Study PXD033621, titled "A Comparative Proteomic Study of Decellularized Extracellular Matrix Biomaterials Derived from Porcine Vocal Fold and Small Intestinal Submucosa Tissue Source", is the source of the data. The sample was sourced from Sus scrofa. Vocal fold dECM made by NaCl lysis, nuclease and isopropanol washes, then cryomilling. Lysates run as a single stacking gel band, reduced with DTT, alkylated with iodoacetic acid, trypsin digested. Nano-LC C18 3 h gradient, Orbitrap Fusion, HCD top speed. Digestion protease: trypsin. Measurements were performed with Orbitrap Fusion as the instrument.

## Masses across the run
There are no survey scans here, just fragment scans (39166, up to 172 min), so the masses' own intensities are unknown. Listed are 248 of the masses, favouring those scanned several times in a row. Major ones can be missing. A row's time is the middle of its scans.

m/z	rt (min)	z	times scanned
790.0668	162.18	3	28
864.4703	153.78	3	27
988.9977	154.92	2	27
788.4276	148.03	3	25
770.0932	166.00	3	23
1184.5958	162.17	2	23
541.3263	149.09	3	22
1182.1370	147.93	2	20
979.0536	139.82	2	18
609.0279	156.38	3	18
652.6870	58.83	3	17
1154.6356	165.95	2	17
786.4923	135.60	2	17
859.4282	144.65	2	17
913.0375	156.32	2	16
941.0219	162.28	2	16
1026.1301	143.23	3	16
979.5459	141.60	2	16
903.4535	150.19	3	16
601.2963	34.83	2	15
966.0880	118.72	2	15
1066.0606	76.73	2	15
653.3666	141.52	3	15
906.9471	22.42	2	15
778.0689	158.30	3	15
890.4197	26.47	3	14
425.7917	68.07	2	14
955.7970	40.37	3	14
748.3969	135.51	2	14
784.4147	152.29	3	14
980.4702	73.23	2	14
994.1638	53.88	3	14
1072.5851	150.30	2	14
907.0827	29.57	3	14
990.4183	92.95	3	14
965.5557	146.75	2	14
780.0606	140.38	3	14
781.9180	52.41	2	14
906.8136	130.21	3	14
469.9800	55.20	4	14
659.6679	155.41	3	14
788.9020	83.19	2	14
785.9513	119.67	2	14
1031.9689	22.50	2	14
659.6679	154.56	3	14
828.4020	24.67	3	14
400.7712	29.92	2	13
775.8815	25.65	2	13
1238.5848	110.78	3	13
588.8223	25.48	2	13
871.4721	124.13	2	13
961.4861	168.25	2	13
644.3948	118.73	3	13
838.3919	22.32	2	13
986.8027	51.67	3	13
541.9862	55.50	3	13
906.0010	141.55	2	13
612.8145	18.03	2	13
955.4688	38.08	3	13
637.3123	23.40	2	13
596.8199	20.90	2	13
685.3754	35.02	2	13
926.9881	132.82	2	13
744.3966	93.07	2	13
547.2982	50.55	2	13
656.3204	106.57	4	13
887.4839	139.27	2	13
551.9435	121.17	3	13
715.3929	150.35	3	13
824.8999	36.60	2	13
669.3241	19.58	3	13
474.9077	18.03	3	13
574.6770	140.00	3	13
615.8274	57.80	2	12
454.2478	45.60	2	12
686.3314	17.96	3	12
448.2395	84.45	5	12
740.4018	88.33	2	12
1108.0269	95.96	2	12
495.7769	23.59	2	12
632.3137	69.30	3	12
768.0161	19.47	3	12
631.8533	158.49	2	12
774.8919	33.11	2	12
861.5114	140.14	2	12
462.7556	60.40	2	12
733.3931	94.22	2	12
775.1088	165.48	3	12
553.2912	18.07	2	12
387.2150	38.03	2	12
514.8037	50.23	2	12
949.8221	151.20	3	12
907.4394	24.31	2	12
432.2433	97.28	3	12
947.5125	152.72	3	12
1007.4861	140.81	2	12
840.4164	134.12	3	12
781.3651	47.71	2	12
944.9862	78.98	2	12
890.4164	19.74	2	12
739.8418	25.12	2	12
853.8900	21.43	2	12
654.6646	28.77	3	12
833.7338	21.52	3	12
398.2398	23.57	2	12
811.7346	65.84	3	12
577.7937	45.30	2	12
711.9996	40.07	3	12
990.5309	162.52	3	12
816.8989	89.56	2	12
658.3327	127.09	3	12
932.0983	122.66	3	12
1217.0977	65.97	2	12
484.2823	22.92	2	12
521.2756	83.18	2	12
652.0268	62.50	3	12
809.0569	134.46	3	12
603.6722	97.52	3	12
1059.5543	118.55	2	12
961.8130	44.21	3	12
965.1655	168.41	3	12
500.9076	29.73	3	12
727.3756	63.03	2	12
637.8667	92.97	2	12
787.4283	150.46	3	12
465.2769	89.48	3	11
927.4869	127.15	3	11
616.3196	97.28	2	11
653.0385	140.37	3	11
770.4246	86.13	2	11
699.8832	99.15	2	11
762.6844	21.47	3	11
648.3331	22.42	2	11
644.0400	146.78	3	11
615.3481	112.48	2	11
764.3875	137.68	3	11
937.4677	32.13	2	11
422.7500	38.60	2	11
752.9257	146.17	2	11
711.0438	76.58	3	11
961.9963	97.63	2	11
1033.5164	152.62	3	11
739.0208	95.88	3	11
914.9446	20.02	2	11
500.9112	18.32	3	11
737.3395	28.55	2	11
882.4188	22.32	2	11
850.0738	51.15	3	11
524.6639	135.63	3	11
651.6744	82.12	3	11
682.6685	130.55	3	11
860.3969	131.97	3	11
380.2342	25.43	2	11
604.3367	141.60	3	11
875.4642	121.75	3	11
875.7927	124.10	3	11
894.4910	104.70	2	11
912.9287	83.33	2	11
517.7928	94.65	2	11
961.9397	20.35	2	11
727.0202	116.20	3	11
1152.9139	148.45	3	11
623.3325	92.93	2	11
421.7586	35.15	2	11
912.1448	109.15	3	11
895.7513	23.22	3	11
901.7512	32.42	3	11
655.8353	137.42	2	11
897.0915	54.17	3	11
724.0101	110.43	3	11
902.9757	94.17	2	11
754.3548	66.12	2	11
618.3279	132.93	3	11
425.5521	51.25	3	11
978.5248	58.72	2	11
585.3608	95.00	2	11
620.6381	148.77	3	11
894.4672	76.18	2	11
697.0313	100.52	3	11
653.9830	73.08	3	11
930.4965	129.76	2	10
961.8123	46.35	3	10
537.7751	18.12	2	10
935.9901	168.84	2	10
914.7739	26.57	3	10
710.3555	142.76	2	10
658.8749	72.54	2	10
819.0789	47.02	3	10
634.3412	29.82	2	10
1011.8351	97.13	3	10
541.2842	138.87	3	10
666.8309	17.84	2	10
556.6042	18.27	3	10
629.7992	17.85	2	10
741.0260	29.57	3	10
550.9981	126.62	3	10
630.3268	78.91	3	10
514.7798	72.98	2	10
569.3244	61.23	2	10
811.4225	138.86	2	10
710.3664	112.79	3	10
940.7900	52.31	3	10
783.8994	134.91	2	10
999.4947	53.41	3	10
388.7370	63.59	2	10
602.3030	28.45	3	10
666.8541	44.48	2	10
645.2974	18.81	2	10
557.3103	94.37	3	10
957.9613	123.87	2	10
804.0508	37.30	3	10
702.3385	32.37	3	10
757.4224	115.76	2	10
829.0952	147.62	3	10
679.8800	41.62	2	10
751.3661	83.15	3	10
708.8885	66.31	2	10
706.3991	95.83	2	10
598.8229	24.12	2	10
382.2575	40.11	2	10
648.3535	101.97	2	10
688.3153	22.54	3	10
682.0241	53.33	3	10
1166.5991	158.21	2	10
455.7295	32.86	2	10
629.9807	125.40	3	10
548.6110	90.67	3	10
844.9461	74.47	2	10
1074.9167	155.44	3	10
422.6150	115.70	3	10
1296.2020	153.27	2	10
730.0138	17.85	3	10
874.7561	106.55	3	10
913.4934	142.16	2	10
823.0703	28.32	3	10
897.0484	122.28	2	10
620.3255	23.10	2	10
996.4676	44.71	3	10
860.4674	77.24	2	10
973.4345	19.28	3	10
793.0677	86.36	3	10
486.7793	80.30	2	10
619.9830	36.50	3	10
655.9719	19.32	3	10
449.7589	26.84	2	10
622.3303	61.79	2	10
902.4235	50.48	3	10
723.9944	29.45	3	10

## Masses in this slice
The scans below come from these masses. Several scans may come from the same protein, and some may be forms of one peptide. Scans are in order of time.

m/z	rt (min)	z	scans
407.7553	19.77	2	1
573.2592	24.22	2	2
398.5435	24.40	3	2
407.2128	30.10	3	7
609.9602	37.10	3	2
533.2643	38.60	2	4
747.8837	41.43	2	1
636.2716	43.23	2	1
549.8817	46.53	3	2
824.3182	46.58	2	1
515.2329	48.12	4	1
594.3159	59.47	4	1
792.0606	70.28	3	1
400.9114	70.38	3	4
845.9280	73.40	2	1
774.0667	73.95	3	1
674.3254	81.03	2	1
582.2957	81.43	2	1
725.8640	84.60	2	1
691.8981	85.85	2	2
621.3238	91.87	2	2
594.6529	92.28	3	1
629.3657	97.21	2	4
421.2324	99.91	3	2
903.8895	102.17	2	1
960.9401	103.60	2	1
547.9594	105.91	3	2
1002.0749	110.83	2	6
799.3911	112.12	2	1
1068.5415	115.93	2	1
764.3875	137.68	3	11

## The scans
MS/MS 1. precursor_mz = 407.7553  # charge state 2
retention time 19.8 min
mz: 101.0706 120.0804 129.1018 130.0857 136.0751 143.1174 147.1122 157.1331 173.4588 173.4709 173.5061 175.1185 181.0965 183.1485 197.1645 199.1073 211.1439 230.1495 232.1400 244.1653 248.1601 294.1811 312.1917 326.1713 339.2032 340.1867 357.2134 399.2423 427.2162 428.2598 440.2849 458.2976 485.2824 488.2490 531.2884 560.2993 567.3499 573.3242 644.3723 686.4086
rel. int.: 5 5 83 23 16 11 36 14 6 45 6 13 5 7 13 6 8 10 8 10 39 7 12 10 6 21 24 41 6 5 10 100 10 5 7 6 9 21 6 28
Best candidate: KLDPLTK (prob. 99%)
What each peak is: 129.1018 is y1-H2O, 130.0857 is y1-NH3, 147.1122 is y1, 183.1485 is PL-CO internal, 211.1439 is PL internal, 230.1495 is y2-H2O, 248.1601 is y2, 294.1811 is PLT-H2O internal, 312.1917 is PLT internal, 326.1713 is LDP internal, 339.2032 is b3-H2O, 340.1867 is b3-NH3, 357.2134 is b3, 399.2423 is p-NH3++, 427.2162 is DPLT internal, 440.2849 is y4-H2O, 458.2976 is y4, 567.3499 is b5, 573.3242 is y5, 686.4086 is y6

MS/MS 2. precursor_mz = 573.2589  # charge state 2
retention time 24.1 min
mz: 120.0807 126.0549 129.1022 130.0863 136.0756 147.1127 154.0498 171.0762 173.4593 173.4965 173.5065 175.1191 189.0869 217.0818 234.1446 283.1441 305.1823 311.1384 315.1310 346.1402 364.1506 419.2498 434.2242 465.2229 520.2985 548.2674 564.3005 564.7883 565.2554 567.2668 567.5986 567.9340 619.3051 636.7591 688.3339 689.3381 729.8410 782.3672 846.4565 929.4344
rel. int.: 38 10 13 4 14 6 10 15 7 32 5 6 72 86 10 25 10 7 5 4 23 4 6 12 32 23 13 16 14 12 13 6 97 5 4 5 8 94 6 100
Best candidate: SEFYANEASK (prob. 99%)
What each peak is: 120.0807 is immonium F, 129.1022 is y1-H2O, 130.0863 is y1-NH3, 136.0756 is immonium Y, 147.1127 is y1, 189.0869 is a2, 217.0818 is b2, 234.1446 is y2, 283.1441 is FY-CO internal, 305.1823 is y3, 311.1384 is FY internal, 315.1310 is ANE internal, 346.1402 is b3-H2O, 364.1506 is b3, 434.2242 is y4, 465.2229 is y8++, 548.2674 is y5, 619.3051 is y6, 782.3672 is y7, 929.4344 is y8

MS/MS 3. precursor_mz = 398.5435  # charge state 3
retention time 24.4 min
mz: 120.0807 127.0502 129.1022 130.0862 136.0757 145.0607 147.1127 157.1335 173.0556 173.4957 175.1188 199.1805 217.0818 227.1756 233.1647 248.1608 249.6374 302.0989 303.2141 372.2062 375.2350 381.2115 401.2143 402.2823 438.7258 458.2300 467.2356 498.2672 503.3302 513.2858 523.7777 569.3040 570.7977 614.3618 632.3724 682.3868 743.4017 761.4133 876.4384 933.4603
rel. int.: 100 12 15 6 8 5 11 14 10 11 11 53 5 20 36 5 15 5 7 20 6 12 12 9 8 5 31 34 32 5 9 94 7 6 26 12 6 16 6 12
Best candidate: FLGDEETVRK (prob. 99%)
What each peak is: 120.0807 is immonium F, 129.1022 is y1-H2O, 130.0862 is y1-NH3, 145.0607 is GD-CO internal, 147.1127 is y1, 173.0556 is GD internal, 233.1647 is a2, 302.0989 is GDE internal, 303.2141 is y2, 372.2062 is y6-H2O++, 381.2115 is y6++, 402.2823 is y3, 438.7258 is y7++, 458.2300 is y8-H2O++, 467.2356 is y8++, 503.3302 is y4, 523.7777 is y9++, 614.3618 is y5-H2O, 632.3724 is y5, 743.4017 is y6-H2O, 761.4133 is y6, 876.4384 is y7, 933.4603 is y8
Looks chimeric with: IIAPPER (2+, m/z 398.24): 175.1188 is y1, 227.1756 is b2, 401.2143 is y3, 498.2672 is y4, 569.3040 is y5, 682.3868 is y6

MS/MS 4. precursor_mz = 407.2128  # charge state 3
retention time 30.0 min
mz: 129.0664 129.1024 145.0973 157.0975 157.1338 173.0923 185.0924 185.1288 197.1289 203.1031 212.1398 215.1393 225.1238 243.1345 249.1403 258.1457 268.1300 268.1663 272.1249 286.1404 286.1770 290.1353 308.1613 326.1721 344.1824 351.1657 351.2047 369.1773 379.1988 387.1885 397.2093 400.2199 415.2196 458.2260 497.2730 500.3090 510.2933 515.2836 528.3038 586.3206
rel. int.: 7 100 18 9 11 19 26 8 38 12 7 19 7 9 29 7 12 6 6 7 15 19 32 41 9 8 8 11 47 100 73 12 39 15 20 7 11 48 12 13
Best candidate: no confident match

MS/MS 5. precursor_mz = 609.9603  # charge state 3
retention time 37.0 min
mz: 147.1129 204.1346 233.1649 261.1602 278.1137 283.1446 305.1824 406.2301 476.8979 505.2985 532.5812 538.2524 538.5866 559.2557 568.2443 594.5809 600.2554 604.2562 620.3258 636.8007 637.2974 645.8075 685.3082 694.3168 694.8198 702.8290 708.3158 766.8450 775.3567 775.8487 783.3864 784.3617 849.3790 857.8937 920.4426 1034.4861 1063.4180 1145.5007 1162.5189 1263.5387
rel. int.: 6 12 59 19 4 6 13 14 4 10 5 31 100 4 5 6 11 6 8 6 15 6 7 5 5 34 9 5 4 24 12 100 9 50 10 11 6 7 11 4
Best candidate: IFYNQQNHYDVTTGK (prob. 99%)
What each peak is: 147.1129 is y1, 204.1346 is y2, 233.1649 is a2, 261.1602 is b2, 278.1137 is YN internal, 305.1824 is y3, 406.2301 is y4, 505.2985 is y5, 620.3258 is y6, 636.8007 is y11-H2O++, 637.2974 is y11-NH3++, 645.8075 is y11++, 694.3168 is y12-NH3++, 694.8198 is y12-NH3++ iso1, 702.8290 is y12++, 775.3567 is y13-H2O++, 775.8487 is y13-NH3++, 783.3864 is y7, 784.3617 is y13++, 849.3790 is y14-NH3++, 857.8937 is y14++, 920.4426 is y8, 1034.4861 is y9

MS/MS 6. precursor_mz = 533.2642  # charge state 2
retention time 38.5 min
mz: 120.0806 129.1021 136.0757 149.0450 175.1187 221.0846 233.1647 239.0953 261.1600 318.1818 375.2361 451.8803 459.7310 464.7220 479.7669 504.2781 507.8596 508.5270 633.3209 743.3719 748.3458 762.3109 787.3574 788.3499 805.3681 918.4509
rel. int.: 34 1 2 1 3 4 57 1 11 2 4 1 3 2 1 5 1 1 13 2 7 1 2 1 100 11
Against scan 3, this peptide measures about 128.09 Da lighter. Shifted by that mass: scan 3's y2 to 175.1187 (y1 here), y4 to 375.2361 (y3 here), y5 to 504.2781 (y4 here), y6 to 633.3209 (y5 here), y7 to 748.3458 (y6 here).
Best candidate: FLGDEETVR (prob. 99%)
What each peak is: 120.0806 is immonium F, 175.1187 is y1, 233.1647 is a2, 261.1600 is b2, 318.1818 is b3, 375.2361 is y3, 459.7310 is y8++, 504.2781 is y4, 633.3209 is y5, 748.3458 is y6, 787.3574 is y7-H2O, 788.3499 is y7-NH3, 805.3681 is y7, 918.4509 is y8

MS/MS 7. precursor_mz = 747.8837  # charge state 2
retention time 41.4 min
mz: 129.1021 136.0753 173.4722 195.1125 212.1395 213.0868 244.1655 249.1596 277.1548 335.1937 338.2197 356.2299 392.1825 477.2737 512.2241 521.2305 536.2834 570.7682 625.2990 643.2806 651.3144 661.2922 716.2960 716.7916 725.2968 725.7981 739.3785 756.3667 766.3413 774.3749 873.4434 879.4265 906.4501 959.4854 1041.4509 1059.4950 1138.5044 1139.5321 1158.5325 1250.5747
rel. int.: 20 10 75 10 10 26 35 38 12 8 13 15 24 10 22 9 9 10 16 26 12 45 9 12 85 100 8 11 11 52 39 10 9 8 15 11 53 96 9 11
Best candidate: KVQPYLDDFQNK (prob. 90%)
What each peak is: 129.1021 is y1-H2O, 136.0753 is immonium Y, 338.2197 is b3-H2O, 356.2299 is b3, 392.1825 is YLD internal, 536.2834 is y4, 625.2990 is y10-H2O++, 651.3144 is y5, 739.3785 is p-NH3++, 766.3413 is y6, 879.4265 is y7, 959.4854 is b8, 1139.5321 is y9, 1250.5747 is y10-NH3

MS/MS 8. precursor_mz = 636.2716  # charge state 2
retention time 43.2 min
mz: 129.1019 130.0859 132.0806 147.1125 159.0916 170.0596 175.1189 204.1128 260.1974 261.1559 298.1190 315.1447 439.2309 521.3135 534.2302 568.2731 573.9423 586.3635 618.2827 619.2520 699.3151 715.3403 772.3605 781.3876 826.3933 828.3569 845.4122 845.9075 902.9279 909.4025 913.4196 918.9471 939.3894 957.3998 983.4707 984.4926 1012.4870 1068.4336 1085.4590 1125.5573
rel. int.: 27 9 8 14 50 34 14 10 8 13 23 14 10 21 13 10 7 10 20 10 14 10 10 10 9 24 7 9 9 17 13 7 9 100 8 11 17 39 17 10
Best candidate: WQEEMETYR (prob. 99%)
What each peak is: 159.0916 is immonium W, 175.1189 is y1, 298.1190 is b2-NH3, 315.1447 is b2, 439.2309 is y3, 534.2302 is y8-H2O++, 568.2731 is y4, 699.3151 is y5, 828.3569 is y6, 939.3894 is y7-H2O, 957.3998 is y7, 1068.4336 is y8-NH3, 1085.4590 is y8

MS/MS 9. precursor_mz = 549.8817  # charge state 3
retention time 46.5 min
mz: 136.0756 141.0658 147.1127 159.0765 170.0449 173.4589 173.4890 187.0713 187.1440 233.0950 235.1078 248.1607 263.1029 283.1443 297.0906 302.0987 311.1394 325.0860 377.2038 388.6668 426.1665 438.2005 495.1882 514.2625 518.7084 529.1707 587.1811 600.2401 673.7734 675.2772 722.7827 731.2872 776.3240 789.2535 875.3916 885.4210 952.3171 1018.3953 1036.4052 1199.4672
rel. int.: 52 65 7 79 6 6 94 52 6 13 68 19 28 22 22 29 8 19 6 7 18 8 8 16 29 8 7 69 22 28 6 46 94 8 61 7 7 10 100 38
Best candidate: GEDFYC[Carboxymethyl]VTC[Carboxymethyl]HETK (prob. 99%)
What each peak is: 136.0756 is immonium Y, 147.1127 is y1, 159.0765 is a2, 187.0713 is b2, 235.1078 is DF-CO internal, 248.1607 is y2, 263.1029 is DF internal, 283.1443 is FY-CO internal, 297.0906 is YC[Carboxymethyl]-CO internal, 302.0987 is b3, 311.1394 is FY internal, 325.0860 is YC[Carboxymethyl] internal, 377.2038 is y3, 388.6668 is y6++, 426.1665 is DFY internal, 438.2005 is y7++, 514.2625 is y4, 518.7084 is y8++, 529.1707 is TC[Carboxymethyl]HE internal, 587.1811 is DFYC[Carboxymethyl] internal, 600.2401 is y9++, 673.7734 is y10++, 675.2772 is y5, 731.2872 is y11++, 776.3240 is y6, 875.3916 is y7, 1018.3953 is y8-H2O, 1036.4052 is y8, 1199.4672 is y9

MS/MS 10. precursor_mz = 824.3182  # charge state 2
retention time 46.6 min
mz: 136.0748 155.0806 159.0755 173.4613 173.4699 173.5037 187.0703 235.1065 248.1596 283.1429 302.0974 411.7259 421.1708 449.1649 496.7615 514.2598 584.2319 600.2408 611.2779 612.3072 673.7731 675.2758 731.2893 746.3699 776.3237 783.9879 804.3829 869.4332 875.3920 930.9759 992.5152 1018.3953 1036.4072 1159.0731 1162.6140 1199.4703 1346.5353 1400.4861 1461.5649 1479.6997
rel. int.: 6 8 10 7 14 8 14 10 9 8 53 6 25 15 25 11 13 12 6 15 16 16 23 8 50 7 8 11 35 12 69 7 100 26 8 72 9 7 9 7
Same neutral mass as scan 9, at another charge and at about the same time. The peaks in common include scan 9's y5, y6, y7, y8, y9, y9++, y10++ and y11++.
Best candidate: GEDFYC[Carboxymethyl]VTC[Carboxymethyl]HETK (prob. 99%)
What each peak is: 136.0748 is immonium Y, 159.0755 is a2, 187.0703 is b2, 248.1596 is y2, 302.0974 is b3, 421.1708 is a4, 449.1649 is b4, 514.2598 is y4, 600.2408 is y9++, 673.7731 is y10++, 675.2758 is y5, 731.2893 is y11++, 776.3237 is y6, 875.3920 is y7, 1018.3953 is y8-H2O, 1036.4072 is y8, 1199.4703 is y9, 1346.5353 is y10, 1400.4861 is b11, 1461.5649 is y11

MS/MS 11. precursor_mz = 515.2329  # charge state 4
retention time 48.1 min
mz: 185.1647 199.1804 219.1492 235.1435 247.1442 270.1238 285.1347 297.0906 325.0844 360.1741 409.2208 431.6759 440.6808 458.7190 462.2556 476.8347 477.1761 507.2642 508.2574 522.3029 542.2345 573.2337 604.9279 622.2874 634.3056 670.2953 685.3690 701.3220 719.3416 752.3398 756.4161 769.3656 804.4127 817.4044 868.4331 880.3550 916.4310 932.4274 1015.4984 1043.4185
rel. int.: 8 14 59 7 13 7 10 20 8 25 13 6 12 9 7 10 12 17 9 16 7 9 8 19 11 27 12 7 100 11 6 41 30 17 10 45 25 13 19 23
Best candidate: FVFHQEQVYC[Carboxymethyl]PDC[Carboxymethyl]AKK (prob. 90%)
What each peak is: 219.1492 is a2, 247.1442 is b2, 285.1347 is FH internal, 297.0906 is YC[Carboxymethyl]-CO internal, 325.0844 is YC[Carboxymethyl] internal, 360.1741 is y6++, 431.6759 is y7-H2O++, 440.6808 is y7++, 458.7190 is b7++, 507.2642 is y4, 508.2574 is b8++, 542.2345 is FHQE internal, 573.2337 is PDC[Carboxymethyl]AK internal, 622.2874 is y5, 670.2953 is b10++, 719.3416 is y6, 880.3550 is y7, 916.4310 is b7, 1015.4984 is b8, 1043.4185 is y8

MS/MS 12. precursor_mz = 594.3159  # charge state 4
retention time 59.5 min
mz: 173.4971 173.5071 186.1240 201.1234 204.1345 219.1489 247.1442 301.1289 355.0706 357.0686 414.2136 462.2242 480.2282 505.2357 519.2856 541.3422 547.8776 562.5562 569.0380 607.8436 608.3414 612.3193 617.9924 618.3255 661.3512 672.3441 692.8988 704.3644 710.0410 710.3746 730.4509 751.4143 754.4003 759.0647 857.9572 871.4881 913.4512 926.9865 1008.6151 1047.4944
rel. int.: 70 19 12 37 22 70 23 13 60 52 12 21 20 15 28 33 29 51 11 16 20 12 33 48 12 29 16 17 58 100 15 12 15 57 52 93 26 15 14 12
Best candidate: VFIYHGSAN[Deamidated]GINTKPTQVLEGK (prob. 85%)
What each peak is: 186.1240 is y2-H2O, 204.1345 is y2, 219.1489 is a2, 247.1442 is b2, 414.2136 is IYH internal, 607.8436 is y11++, 608.3414 is y11++ iso1, 617.9924 is y18+++, 618.3255 is y18+++ iso1, 672.3441 is y19+++, 692.8988 is y13++, 710.0410 is y20+++, 710.3746 is y20+++ iso1, 759.0647 is y21+++, 857.9572 is y17++, 871.4881 is y8, 1047.4944 is b10

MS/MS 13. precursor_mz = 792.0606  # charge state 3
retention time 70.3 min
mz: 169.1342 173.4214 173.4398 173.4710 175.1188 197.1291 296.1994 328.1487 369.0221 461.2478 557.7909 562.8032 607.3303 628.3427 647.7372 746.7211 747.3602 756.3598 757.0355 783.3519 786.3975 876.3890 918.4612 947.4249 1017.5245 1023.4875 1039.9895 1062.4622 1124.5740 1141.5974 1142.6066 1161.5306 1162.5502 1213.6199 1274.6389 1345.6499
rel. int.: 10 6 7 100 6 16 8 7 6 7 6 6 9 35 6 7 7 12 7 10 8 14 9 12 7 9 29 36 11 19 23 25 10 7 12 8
Best candidate: VPVPEDKYTALVDAEEQEDVK (prob. 90%)
What each peak is: 169.1342 is a2, 197.1291 is b2, 296.1994 is b3, 607.3303 is b11++, 747.3602 is y6, 786.3975 is p-NH3+++, 876.3890 is y7, 947.4249 is y8, 1039.9895 is y18++, 1062.4622 is y9, 1161.5306 is y10, 1345.6499 is y12

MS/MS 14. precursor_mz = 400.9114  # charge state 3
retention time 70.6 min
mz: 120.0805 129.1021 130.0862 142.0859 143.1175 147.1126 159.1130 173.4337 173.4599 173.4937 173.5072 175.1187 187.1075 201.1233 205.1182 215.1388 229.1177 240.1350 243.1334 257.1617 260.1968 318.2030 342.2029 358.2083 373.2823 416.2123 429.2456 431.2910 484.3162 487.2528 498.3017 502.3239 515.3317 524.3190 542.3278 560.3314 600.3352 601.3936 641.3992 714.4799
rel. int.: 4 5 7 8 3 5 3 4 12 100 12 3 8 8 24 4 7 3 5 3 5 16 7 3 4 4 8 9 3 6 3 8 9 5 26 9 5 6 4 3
Best candidate: KDVSGEIVLIK (prob. 60%); or KDVSGIEVLIK (prob. 10%)
What each peak is (top candidate): 129.1021 is y1-H2O, 130.0862 is y1-NH3, 147.1126 is y1, 260.1968 is y2, 373.2823 is y3, 487.2528 is b5, 714.4799 is y6

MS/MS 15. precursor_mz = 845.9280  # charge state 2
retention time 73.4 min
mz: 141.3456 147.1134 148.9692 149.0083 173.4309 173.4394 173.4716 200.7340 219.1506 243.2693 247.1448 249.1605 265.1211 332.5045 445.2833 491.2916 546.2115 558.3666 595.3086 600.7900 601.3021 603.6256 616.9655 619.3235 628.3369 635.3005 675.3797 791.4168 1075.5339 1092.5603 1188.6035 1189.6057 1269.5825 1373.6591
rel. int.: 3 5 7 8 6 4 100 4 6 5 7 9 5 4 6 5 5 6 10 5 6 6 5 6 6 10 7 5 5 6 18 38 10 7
Best candidate: VFANAPDSAC[Carboxymethyl]VIGLQK (prob. 90%)
What each peak is: 147.1134 is y1, 219.1506 is a2, 247.1448 is b2, 445.2833 is y4, 558.3666 is y5, 1188.6035 is y11, 1373.6591 is y13

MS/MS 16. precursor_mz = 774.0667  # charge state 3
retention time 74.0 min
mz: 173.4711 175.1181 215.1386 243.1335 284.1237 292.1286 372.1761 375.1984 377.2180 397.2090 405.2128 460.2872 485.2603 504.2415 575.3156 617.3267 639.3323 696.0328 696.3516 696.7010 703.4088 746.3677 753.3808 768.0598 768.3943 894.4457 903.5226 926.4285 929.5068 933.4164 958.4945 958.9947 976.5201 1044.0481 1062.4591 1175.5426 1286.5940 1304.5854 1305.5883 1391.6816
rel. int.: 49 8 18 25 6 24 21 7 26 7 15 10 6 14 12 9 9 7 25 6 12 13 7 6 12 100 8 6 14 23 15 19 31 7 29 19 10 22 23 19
Best candidate: YAGLKPGELPTC[Carboxymethyl]ESLKDTIAR (prob. 90%)
What each peak is: 175.1181 is y1, 215.1386 is TI internal, 243.1335 is EL internal, 284.1237 is PGE internal, 292.1286 is b3, 377.2180 is a4, 397.2090 is PGEL internal, 405.2128 is b4, 460.2872 is y4, 575.3156 is y5, 696.0328 is y19+++, 703.4088 is y6, 768.0598 is p-H2O+++, 768.3943 is p-NH3+++, 894.4457 is y16++, 903.5226 is y8, 929.5068 is b9, 958.4945 is y17++, 958.9947 is y17++ iso1, 1391.6816 is y12

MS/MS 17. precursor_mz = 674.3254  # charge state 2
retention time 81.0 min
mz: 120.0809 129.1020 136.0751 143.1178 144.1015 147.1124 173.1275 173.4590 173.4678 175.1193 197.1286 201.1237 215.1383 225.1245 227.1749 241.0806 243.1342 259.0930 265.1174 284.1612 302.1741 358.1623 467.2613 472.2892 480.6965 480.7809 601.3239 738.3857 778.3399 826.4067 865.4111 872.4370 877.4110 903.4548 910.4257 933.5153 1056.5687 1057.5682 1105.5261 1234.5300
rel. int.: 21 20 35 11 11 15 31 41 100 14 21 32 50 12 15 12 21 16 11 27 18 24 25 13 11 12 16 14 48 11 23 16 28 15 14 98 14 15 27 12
Best candidate: LEDLVC[Carboxymethyl]DVVER (prob. 99%)
What each peak is: 175.1193 is y1, 215.1383 is a2, 225.1245 is b2-H2O, 243.1342 is b2, 358.1623 is b3, 778.3399 is y6, 877.4110 is y7, 1105.5261 is y9

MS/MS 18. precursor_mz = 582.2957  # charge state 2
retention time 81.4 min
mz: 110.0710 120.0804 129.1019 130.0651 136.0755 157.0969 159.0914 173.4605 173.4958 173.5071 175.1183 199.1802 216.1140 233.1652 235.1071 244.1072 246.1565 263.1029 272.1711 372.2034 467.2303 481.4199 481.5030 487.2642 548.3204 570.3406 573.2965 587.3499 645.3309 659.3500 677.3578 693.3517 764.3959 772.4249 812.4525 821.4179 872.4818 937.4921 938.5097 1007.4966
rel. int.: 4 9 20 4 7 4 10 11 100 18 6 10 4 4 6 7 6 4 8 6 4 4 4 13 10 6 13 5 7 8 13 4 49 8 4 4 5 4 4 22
Best candidate: GVGWSEYLPR (prob. 99%)
What each peak is: 129.1019 is a2, 136.0755 is immonium Y, 157.0969 is b2, 159.0914 is immonium W, 175.1183 is y1, 272.1711 is y2, 467.2303 is y7-NH3++, 548.3204 is y4, 573.2965 is p-H2O++, 659.3500 is y5-H2O, 677.3578 is y5, 764.3959 is y6, 1007.4966 is y8

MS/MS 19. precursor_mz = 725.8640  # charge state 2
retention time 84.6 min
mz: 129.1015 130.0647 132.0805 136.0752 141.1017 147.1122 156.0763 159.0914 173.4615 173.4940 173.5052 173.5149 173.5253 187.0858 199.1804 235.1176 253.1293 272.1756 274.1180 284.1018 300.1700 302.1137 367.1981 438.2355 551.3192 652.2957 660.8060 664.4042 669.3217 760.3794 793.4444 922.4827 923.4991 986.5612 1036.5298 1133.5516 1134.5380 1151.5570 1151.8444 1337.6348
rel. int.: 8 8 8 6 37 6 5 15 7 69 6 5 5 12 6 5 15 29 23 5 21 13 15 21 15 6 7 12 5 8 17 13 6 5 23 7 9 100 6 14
Best candidate: IWDNEELLAGYK (prob. 99%)
What each peak is: 129.1015 is y1-H2O, 136.0752 is immonium Y, 147.1122 is y1, 159.0914 is immonium W, 272.1756 is a2, 274.1180 is WD-CO internal, 300.1700 is b2, 302.1137 is WD internal, 367.1981 is y3, 438.2355 is y4, 551.3192 is y5, 660.8060 is y11-NH3++, 664.4042 is y6, 669.3217 is y11++, 793.4444 is y7, 922.4827 is y8, 1036.5298 is y9, 1133.5516 is y10-H2O, 1134.5380 is y10-NH3, 1151.5570 is y10, 1337.6348 is y11

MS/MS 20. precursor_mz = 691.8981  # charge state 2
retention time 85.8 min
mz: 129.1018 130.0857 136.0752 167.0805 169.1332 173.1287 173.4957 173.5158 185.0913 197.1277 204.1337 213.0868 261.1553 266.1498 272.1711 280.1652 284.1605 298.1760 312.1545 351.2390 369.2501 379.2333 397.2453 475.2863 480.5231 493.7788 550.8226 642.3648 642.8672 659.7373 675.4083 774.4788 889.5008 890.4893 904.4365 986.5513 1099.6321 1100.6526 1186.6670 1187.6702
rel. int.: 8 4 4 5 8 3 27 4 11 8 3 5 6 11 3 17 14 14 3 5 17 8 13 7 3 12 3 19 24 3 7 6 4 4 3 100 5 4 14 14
Best candidate: VPSLPDVTVTLGGK (prob. 99%)
What each peak is: 129.1018 is y1-H2O, 130.0857 is y1-NH3, 167.0805 is PS-H2O internal, 169.1332 is a2, 185.0913 is PS internal, 197.1277 is b2, 204.1337 is y2, 213.0868 is PD internal, 261.1553 is y3, 266.1498 is b3-H2O, 280.1652 is PSL-H2O internal, 284.1605 is b3, 298.1760 is PSL internal, 312.1545 is PDV internal, 369.2501 is a4, 379.2333 is b4-H2O, 397.2453 is b4, 475.2863 is y5, 493.7788 is y10++, 642.3648 is y13++, 642.8672 is y13++ iso1, 675.4083 is y7, 774.4788 is y8, 889.5008 is y9, 890.4893 is b9-H2O, 986.5513 is y10, 1099.6321 is y11, 1186.6670 is y12, 1187.6702 is y12 iso1

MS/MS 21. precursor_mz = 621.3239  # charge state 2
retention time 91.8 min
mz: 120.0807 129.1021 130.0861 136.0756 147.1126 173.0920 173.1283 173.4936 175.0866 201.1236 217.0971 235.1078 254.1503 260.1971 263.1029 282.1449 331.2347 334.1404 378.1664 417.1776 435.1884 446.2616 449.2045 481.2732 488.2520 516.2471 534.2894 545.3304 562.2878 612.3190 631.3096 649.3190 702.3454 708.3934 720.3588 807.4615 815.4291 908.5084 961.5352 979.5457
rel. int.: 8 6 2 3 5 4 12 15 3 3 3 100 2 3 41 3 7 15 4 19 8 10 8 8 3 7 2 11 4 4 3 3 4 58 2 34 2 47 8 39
Best candidate: DFATVYVDAIK (prob. 99%)
What each peak is: 120.0807 is immonium F, 129.1021 is y1-H2O, 130.0861 is y1-NH3, 136.0756 is immonium Y, 147.1126 is y1, 173.0920 is AT internal, 173.1283 is TV-CO internal, 201.1236 is TV internal, 235.1078 is a2, 260.1971 is y2, 263.1029 is b2, 331.2347 is y3, 334.1404 is b3, 378.1664 is YVD internal, 417.1776 is b4-H2O, 435.1884 is b4, 446.2616 is y4, 449.2045 is YVDA internal, 481.2732 is y9-H2O++, 516.2471 is b5-H2O, 545.3304 is y5, 612.3190 is p-H2O++, 708.3934 is y6, 807.4615 is y7, 908.5084 is y8, 961.5352 is y9-H2O, 979.5457 is y9

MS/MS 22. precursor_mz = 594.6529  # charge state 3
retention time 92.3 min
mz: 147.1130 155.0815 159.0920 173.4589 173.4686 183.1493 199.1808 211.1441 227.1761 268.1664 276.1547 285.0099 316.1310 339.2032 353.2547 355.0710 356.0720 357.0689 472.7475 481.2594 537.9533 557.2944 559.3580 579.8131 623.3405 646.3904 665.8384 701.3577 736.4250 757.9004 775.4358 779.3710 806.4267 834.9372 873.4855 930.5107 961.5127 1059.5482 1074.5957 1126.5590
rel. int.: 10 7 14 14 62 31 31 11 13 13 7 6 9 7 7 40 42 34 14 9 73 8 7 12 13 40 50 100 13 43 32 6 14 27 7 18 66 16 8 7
Best candidate: LGPLAGDVEGHLSFLEK (prob. 99%)
What each peak is: 147.1130 is y1, 268.1664 is b3, 276.1547 is y2, 339.2032 is GPLA internal, 537.9533 is y15+++, 579.8131 is y10++, 623.3405 is y5, 665.8384 is y12++, 701.3577 is y13++, 736.4250 is y6, 757.9004 is y14++, 806.4267 is y15++, 834.9372 is y16++, 873.4855 is y7, 930.5107 is y8, 1059.5482 is y9
Looks chimeric with: ILWESASLLR (2+, m/z 594.34): 227.1761 is b2, 559.3580 is y5, 646.3904 is y6, 775.4358 is y7, 961.5127 is y8, 1074.5957 is y9

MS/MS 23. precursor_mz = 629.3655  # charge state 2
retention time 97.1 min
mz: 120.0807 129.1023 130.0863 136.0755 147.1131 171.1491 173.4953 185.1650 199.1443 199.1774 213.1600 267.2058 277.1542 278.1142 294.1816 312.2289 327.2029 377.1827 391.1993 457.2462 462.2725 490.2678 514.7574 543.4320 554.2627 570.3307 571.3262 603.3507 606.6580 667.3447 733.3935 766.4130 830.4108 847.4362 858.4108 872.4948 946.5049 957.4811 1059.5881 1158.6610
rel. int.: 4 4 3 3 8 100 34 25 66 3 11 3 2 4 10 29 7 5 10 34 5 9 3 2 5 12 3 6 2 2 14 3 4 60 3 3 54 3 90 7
Best candidate: VVLVNYIYFK (prob. 99%)
What each peak is: 120.0807 is immonium F, 129.1023 is y1-H2O, 130.0863 is y1-NH3, 136.0755 is immonium Y, 147.1131 is y1, 171.1491 is a2, 185.1650 is VL-CO internal, 199.1443 is b2, 213.1600 is VL internal, 277.1542 is y2-NH3, 278.1142 is NY internal, 294.1816 is y2, 312.2289 is b3, 327.2029 is LVN internal, 377.1827 is VNY internal, 391.1993 is NYI internal, 457.2462 is y3, 490.2678 is LVNY internal, 554.2627 is NYIY internal, 570.3307 is y4, 733.3935 is y5, 830.4108 is y6-NH3, 847.4362 is y6, 946.5049 is y7, 1059.5881 is y8, 1158.6610 is y9

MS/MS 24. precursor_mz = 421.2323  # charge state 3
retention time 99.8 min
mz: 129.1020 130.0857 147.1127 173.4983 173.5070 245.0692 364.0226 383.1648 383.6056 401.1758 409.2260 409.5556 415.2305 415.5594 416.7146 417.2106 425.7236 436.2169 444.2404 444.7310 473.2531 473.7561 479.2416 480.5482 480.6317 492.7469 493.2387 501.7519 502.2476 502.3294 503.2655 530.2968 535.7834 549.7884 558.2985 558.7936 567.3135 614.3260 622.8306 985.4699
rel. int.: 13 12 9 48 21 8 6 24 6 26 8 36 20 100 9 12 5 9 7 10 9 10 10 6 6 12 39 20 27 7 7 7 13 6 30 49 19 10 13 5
Best candidate: no peptide assigned

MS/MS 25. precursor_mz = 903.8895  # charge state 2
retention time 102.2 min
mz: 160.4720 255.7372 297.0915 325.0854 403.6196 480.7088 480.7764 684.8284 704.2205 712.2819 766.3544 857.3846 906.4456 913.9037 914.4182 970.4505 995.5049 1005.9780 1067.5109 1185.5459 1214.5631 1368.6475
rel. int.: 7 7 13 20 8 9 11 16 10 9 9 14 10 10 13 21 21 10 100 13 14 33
Best candidate: YC[Carboxymethyl]NPGFPIGC[Carboxymethyl]YITDK (prob. 90%)
What each peak is: 297.0915 is a2, 325.0854 is b2, 684.8284 is y12++, 857.3846 is y7, 970.4505 is y8, 1067.5109 is y9, 1214.5631 is y10, 1368.6475 is y12

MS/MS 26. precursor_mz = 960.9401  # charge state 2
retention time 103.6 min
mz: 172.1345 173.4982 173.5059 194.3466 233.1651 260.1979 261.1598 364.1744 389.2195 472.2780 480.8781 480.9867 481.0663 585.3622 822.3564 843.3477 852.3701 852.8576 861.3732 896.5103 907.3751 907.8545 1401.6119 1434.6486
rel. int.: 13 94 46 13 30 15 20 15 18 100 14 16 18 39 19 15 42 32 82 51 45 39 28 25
Best candidate: FLQMC[Carboxymethyl]NDDPDVLPDLK (prob. 90%)
What each peak is: 233.1651 is a2, 260.1979 is y2, 261.1598 is b2, 389.2195 is b3, 472.2780 is y4, 585.3622 is y5, 822.3564 is y14-NH3++, 896.5103 is y8, 1401.6119 is y12

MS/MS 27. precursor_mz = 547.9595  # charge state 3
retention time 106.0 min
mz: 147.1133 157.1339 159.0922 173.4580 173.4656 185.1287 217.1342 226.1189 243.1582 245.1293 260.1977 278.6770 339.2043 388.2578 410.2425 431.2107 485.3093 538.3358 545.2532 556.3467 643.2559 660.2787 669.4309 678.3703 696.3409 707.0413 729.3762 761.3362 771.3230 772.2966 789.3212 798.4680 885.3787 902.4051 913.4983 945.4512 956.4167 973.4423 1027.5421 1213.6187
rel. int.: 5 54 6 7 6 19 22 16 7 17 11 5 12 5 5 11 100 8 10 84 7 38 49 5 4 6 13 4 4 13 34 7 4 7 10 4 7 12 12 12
Best candidate: ALPFWNDEIAPQIK (prob. 99%)
What each peak is: 147.1133 is y1, 157.1339 is a2, 159.0922 is immonium W, 185.1287 is b2, 217.1342 is PF-CO internal, 226.1189 is PQ internal, 243.1582 is y4++, 245.1293 is PF internal, 260.1977 is y2, 278.6770 is y5++, 339.2043 is PQI internal, 388.2578 is y3, 410.2425 is IAPQ internal, 431.2107 is PFW internal, 485.3093 is y4, 545.2532 is PFWN internal, 556.3467 is y5, 660.2787 is PFWND internal, 669.4309 is y6, 729.3762 is b6, 789.3212 is PFWNDE internal, 798.4680 is y7, 913.4983 is y8, 945.4512 is a8, 956.4167 is b8-NH3, 973.4423 is b8, 1027.5421 is y9, 1213.6187 is y10

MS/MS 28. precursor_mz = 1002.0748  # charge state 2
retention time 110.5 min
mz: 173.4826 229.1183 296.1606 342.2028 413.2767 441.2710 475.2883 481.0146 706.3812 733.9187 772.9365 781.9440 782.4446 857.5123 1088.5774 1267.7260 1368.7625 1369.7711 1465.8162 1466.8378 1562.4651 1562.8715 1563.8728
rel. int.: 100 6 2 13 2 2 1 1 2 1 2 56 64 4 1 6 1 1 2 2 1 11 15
Best candidate: VELVPPTPAEIPTAIQSLK (prob. 90%)
What each peak is: 229.1183 is b2, 296.1606 is PPT internal, 342.2028 is b3, 413.2767 is a4, 441.2710 is b4, 475.2883 is y4, 772.9365 is y15-H2O++, 781.9440 is y15++, 782.4446 is y15++ iso1, 857.5123 is y8, 1267.7260 is y12, 1368.7625 is y13, 1369.7711 is y13 iso1, 1465.8162 is y14, 1562.8715 is y15, 1563.8728 is y15 iso1

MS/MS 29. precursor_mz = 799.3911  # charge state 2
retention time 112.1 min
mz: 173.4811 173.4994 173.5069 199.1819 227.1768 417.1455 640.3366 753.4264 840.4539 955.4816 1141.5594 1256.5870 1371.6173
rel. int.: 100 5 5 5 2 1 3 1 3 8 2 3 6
Best candidate: LLDN[Deamidated]WDSLGSTFTK (prob. 99%)
What each peak is: 199.1819 is a2, 227.1768 is b2, 417.1455 is DN[Deamidated]W internal, 640.3366 is y6, 753.4264 is y7, 840.4539 is y8, 955.4816 is y9, 1141.5594 is y10, 1256.5870 is y11, 1371.6173 is y12

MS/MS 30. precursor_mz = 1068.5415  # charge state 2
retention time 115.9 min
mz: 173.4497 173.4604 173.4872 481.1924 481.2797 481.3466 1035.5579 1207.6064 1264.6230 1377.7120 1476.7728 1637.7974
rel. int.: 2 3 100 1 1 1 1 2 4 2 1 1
Best candidate: GITNLC[Carboxymethyl]VIGGDGSLTGANIFR (prob. 90%)
What each peak is: 481.2797 is b5-H2O, 1035.5579 is y10, 1207.6064 is y12, 1264.6230 is y13, 1377.7120 is y14, 1476.7728 is y15, 1637.7974 is y16

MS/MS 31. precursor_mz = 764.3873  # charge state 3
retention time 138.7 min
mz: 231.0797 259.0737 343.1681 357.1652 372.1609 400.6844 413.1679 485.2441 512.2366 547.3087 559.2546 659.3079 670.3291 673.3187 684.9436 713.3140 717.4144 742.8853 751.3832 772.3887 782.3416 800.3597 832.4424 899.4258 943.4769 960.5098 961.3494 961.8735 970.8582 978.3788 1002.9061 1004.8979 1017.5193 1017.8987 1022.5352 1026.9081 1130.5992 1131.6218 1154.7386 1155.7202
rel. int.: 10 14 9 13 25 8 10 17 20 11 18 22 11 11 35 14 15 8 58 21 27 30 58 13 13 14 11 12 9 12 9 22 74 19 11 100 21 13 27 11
Best candidate: unknown

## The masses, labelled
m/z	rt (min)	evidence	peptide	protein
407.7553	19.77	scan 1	KLDPLTK	Serpin domain-containing protein (A0A8D1CPR0)
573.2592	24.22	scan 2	SEFYANEASK	ACOT2 thioesterase (A0A8D0Z4Y6)
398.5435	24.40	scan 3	FLGDEETVRK	PGAM2
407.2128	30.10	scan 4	no label	-
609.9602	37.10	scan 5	IFYNQQNHYDVTTGK	ADIPOQ
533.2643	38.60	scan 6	FLGDEETVR	PGAM2
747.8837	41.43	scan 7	KVQPYLDDFQNK	APOA1
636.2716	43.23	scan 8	WQEEMETYR	APOA1
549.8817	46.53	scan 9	GEDFYC[Carboxymethyl]VTC[Carboxymethyl]HETK	Four and a half LIM domains protein 1 (F6PXR6)
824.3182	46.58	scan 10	GEDFYC[Carboxymethyl]VTC[Carboxymethyl]HETK	Four and a half LIM domains protein 1 (F6PXR6)
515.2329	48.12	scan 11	FVFHQEQVYC[Carboxymethyl]PDC[Carboxymethyl]AKK	Four and a half LIM domains protein 1 (F6PXR6)
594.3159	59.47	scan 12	VFIYHGSAN[Deamidated]GINTKPTQVLEGK	Integrin alpha-6 (A0A8D0U0F9)
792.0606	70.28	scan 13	VPVPEDKYTALVDAEEQEDVK	ATP5PD
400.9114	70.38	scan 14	KDVSGEIVLIK (uncertain)	Short chain dehydrogenase/reductase family 16C member 5 (A0A4X1STW9), if the peptide is right
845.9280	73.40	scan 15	VFANAPDSAC[Carboxymethyl]VIGLQK	6-phosphofructokinase type B (A0A8D0P2C7)
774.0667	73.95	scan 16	YAGLKPGELPTC[Carboxymethyl]ESLKDTIAR	PGAM2
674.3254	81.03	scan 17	LEDLVC[Carboxymethyl]DVVER	NARS1
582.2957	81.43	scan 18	GVGWSEYLPR	C4BPA
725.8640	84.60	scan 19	IWDNEELLAGYK	NARS1
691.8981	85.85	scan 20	VPSLPDVTVTLGGK	Cathepsin D (A0A480M5F4)
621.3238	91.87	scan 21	DFATVYVDAIK	APOA1
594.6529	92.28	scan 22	LGPLAGDVEGHLSFLEK	APOA4
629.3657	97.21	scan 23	VVLVNYIYFK	Serpin domain-containing protein (A0A8D1CPR0)
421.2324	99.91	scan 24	no label	-
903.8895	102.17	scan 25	YC[Carboxymethyl]NPGFPIGC[Carboxymethyl]YITDK	TM9SF2
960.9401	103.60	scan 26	FLQMC[Carboxymethyl]NDDPDVLPDLK	OGDH
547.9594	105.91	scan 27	ALPFWNDEIAPQIK	PGAM2
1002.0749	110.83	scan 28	VELVPPTPAEIPTAIQSLK	ATP5MG
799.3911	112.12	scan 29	LLDN[Deamidated]WDSLGSTFTK	APOA1
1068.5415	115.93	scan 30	GITNLC[Carboxymethyl]VIGGDGSLTGANIFR	6-phosphofructokinase type B (A0A8D0P2C7)
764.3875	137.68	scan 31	no label	-

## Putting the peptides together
- Scans 1 and 23: 2 peptides of Serpin domain-containing protein (A0A8D1CPR0). These scans cover residues 201-217 of its 420 residues.
- Scans 3, 6, 16 and 27: 4 peptides of Phosphoglycerate mutase (PGAM2, B5KJG2). These scans cover residues 142-176 and 232-241 of its 253 residues.
- Scans 7, 8, 21 and 29: 4 peptides of Apolipoprotein A-I (APOA1, P18648). These scans cover residues 36-46, 69-82 and 119-139 of its 265 residues.
- Scans 9, 10 and 11: 2 peptides of Four and a half LIM domains protein 1 (F6PXR6). These scans cover residues 189-201 and 308-323 of its 324 residues.
- Scans 15 and 30: 2 peptides of 6-phosphofructokinase type B (A0A8D0P2C7). These scans cover residues 126-146 and 716-731 of its 797 residues.
- Scans 17 and 19: 2 peptides of Asparagine--tRNA ligase, cytoplasmic (NARS1, A0A4X1U3D2). These scans cover residues 365-375 and 490-501 of its 559 residues.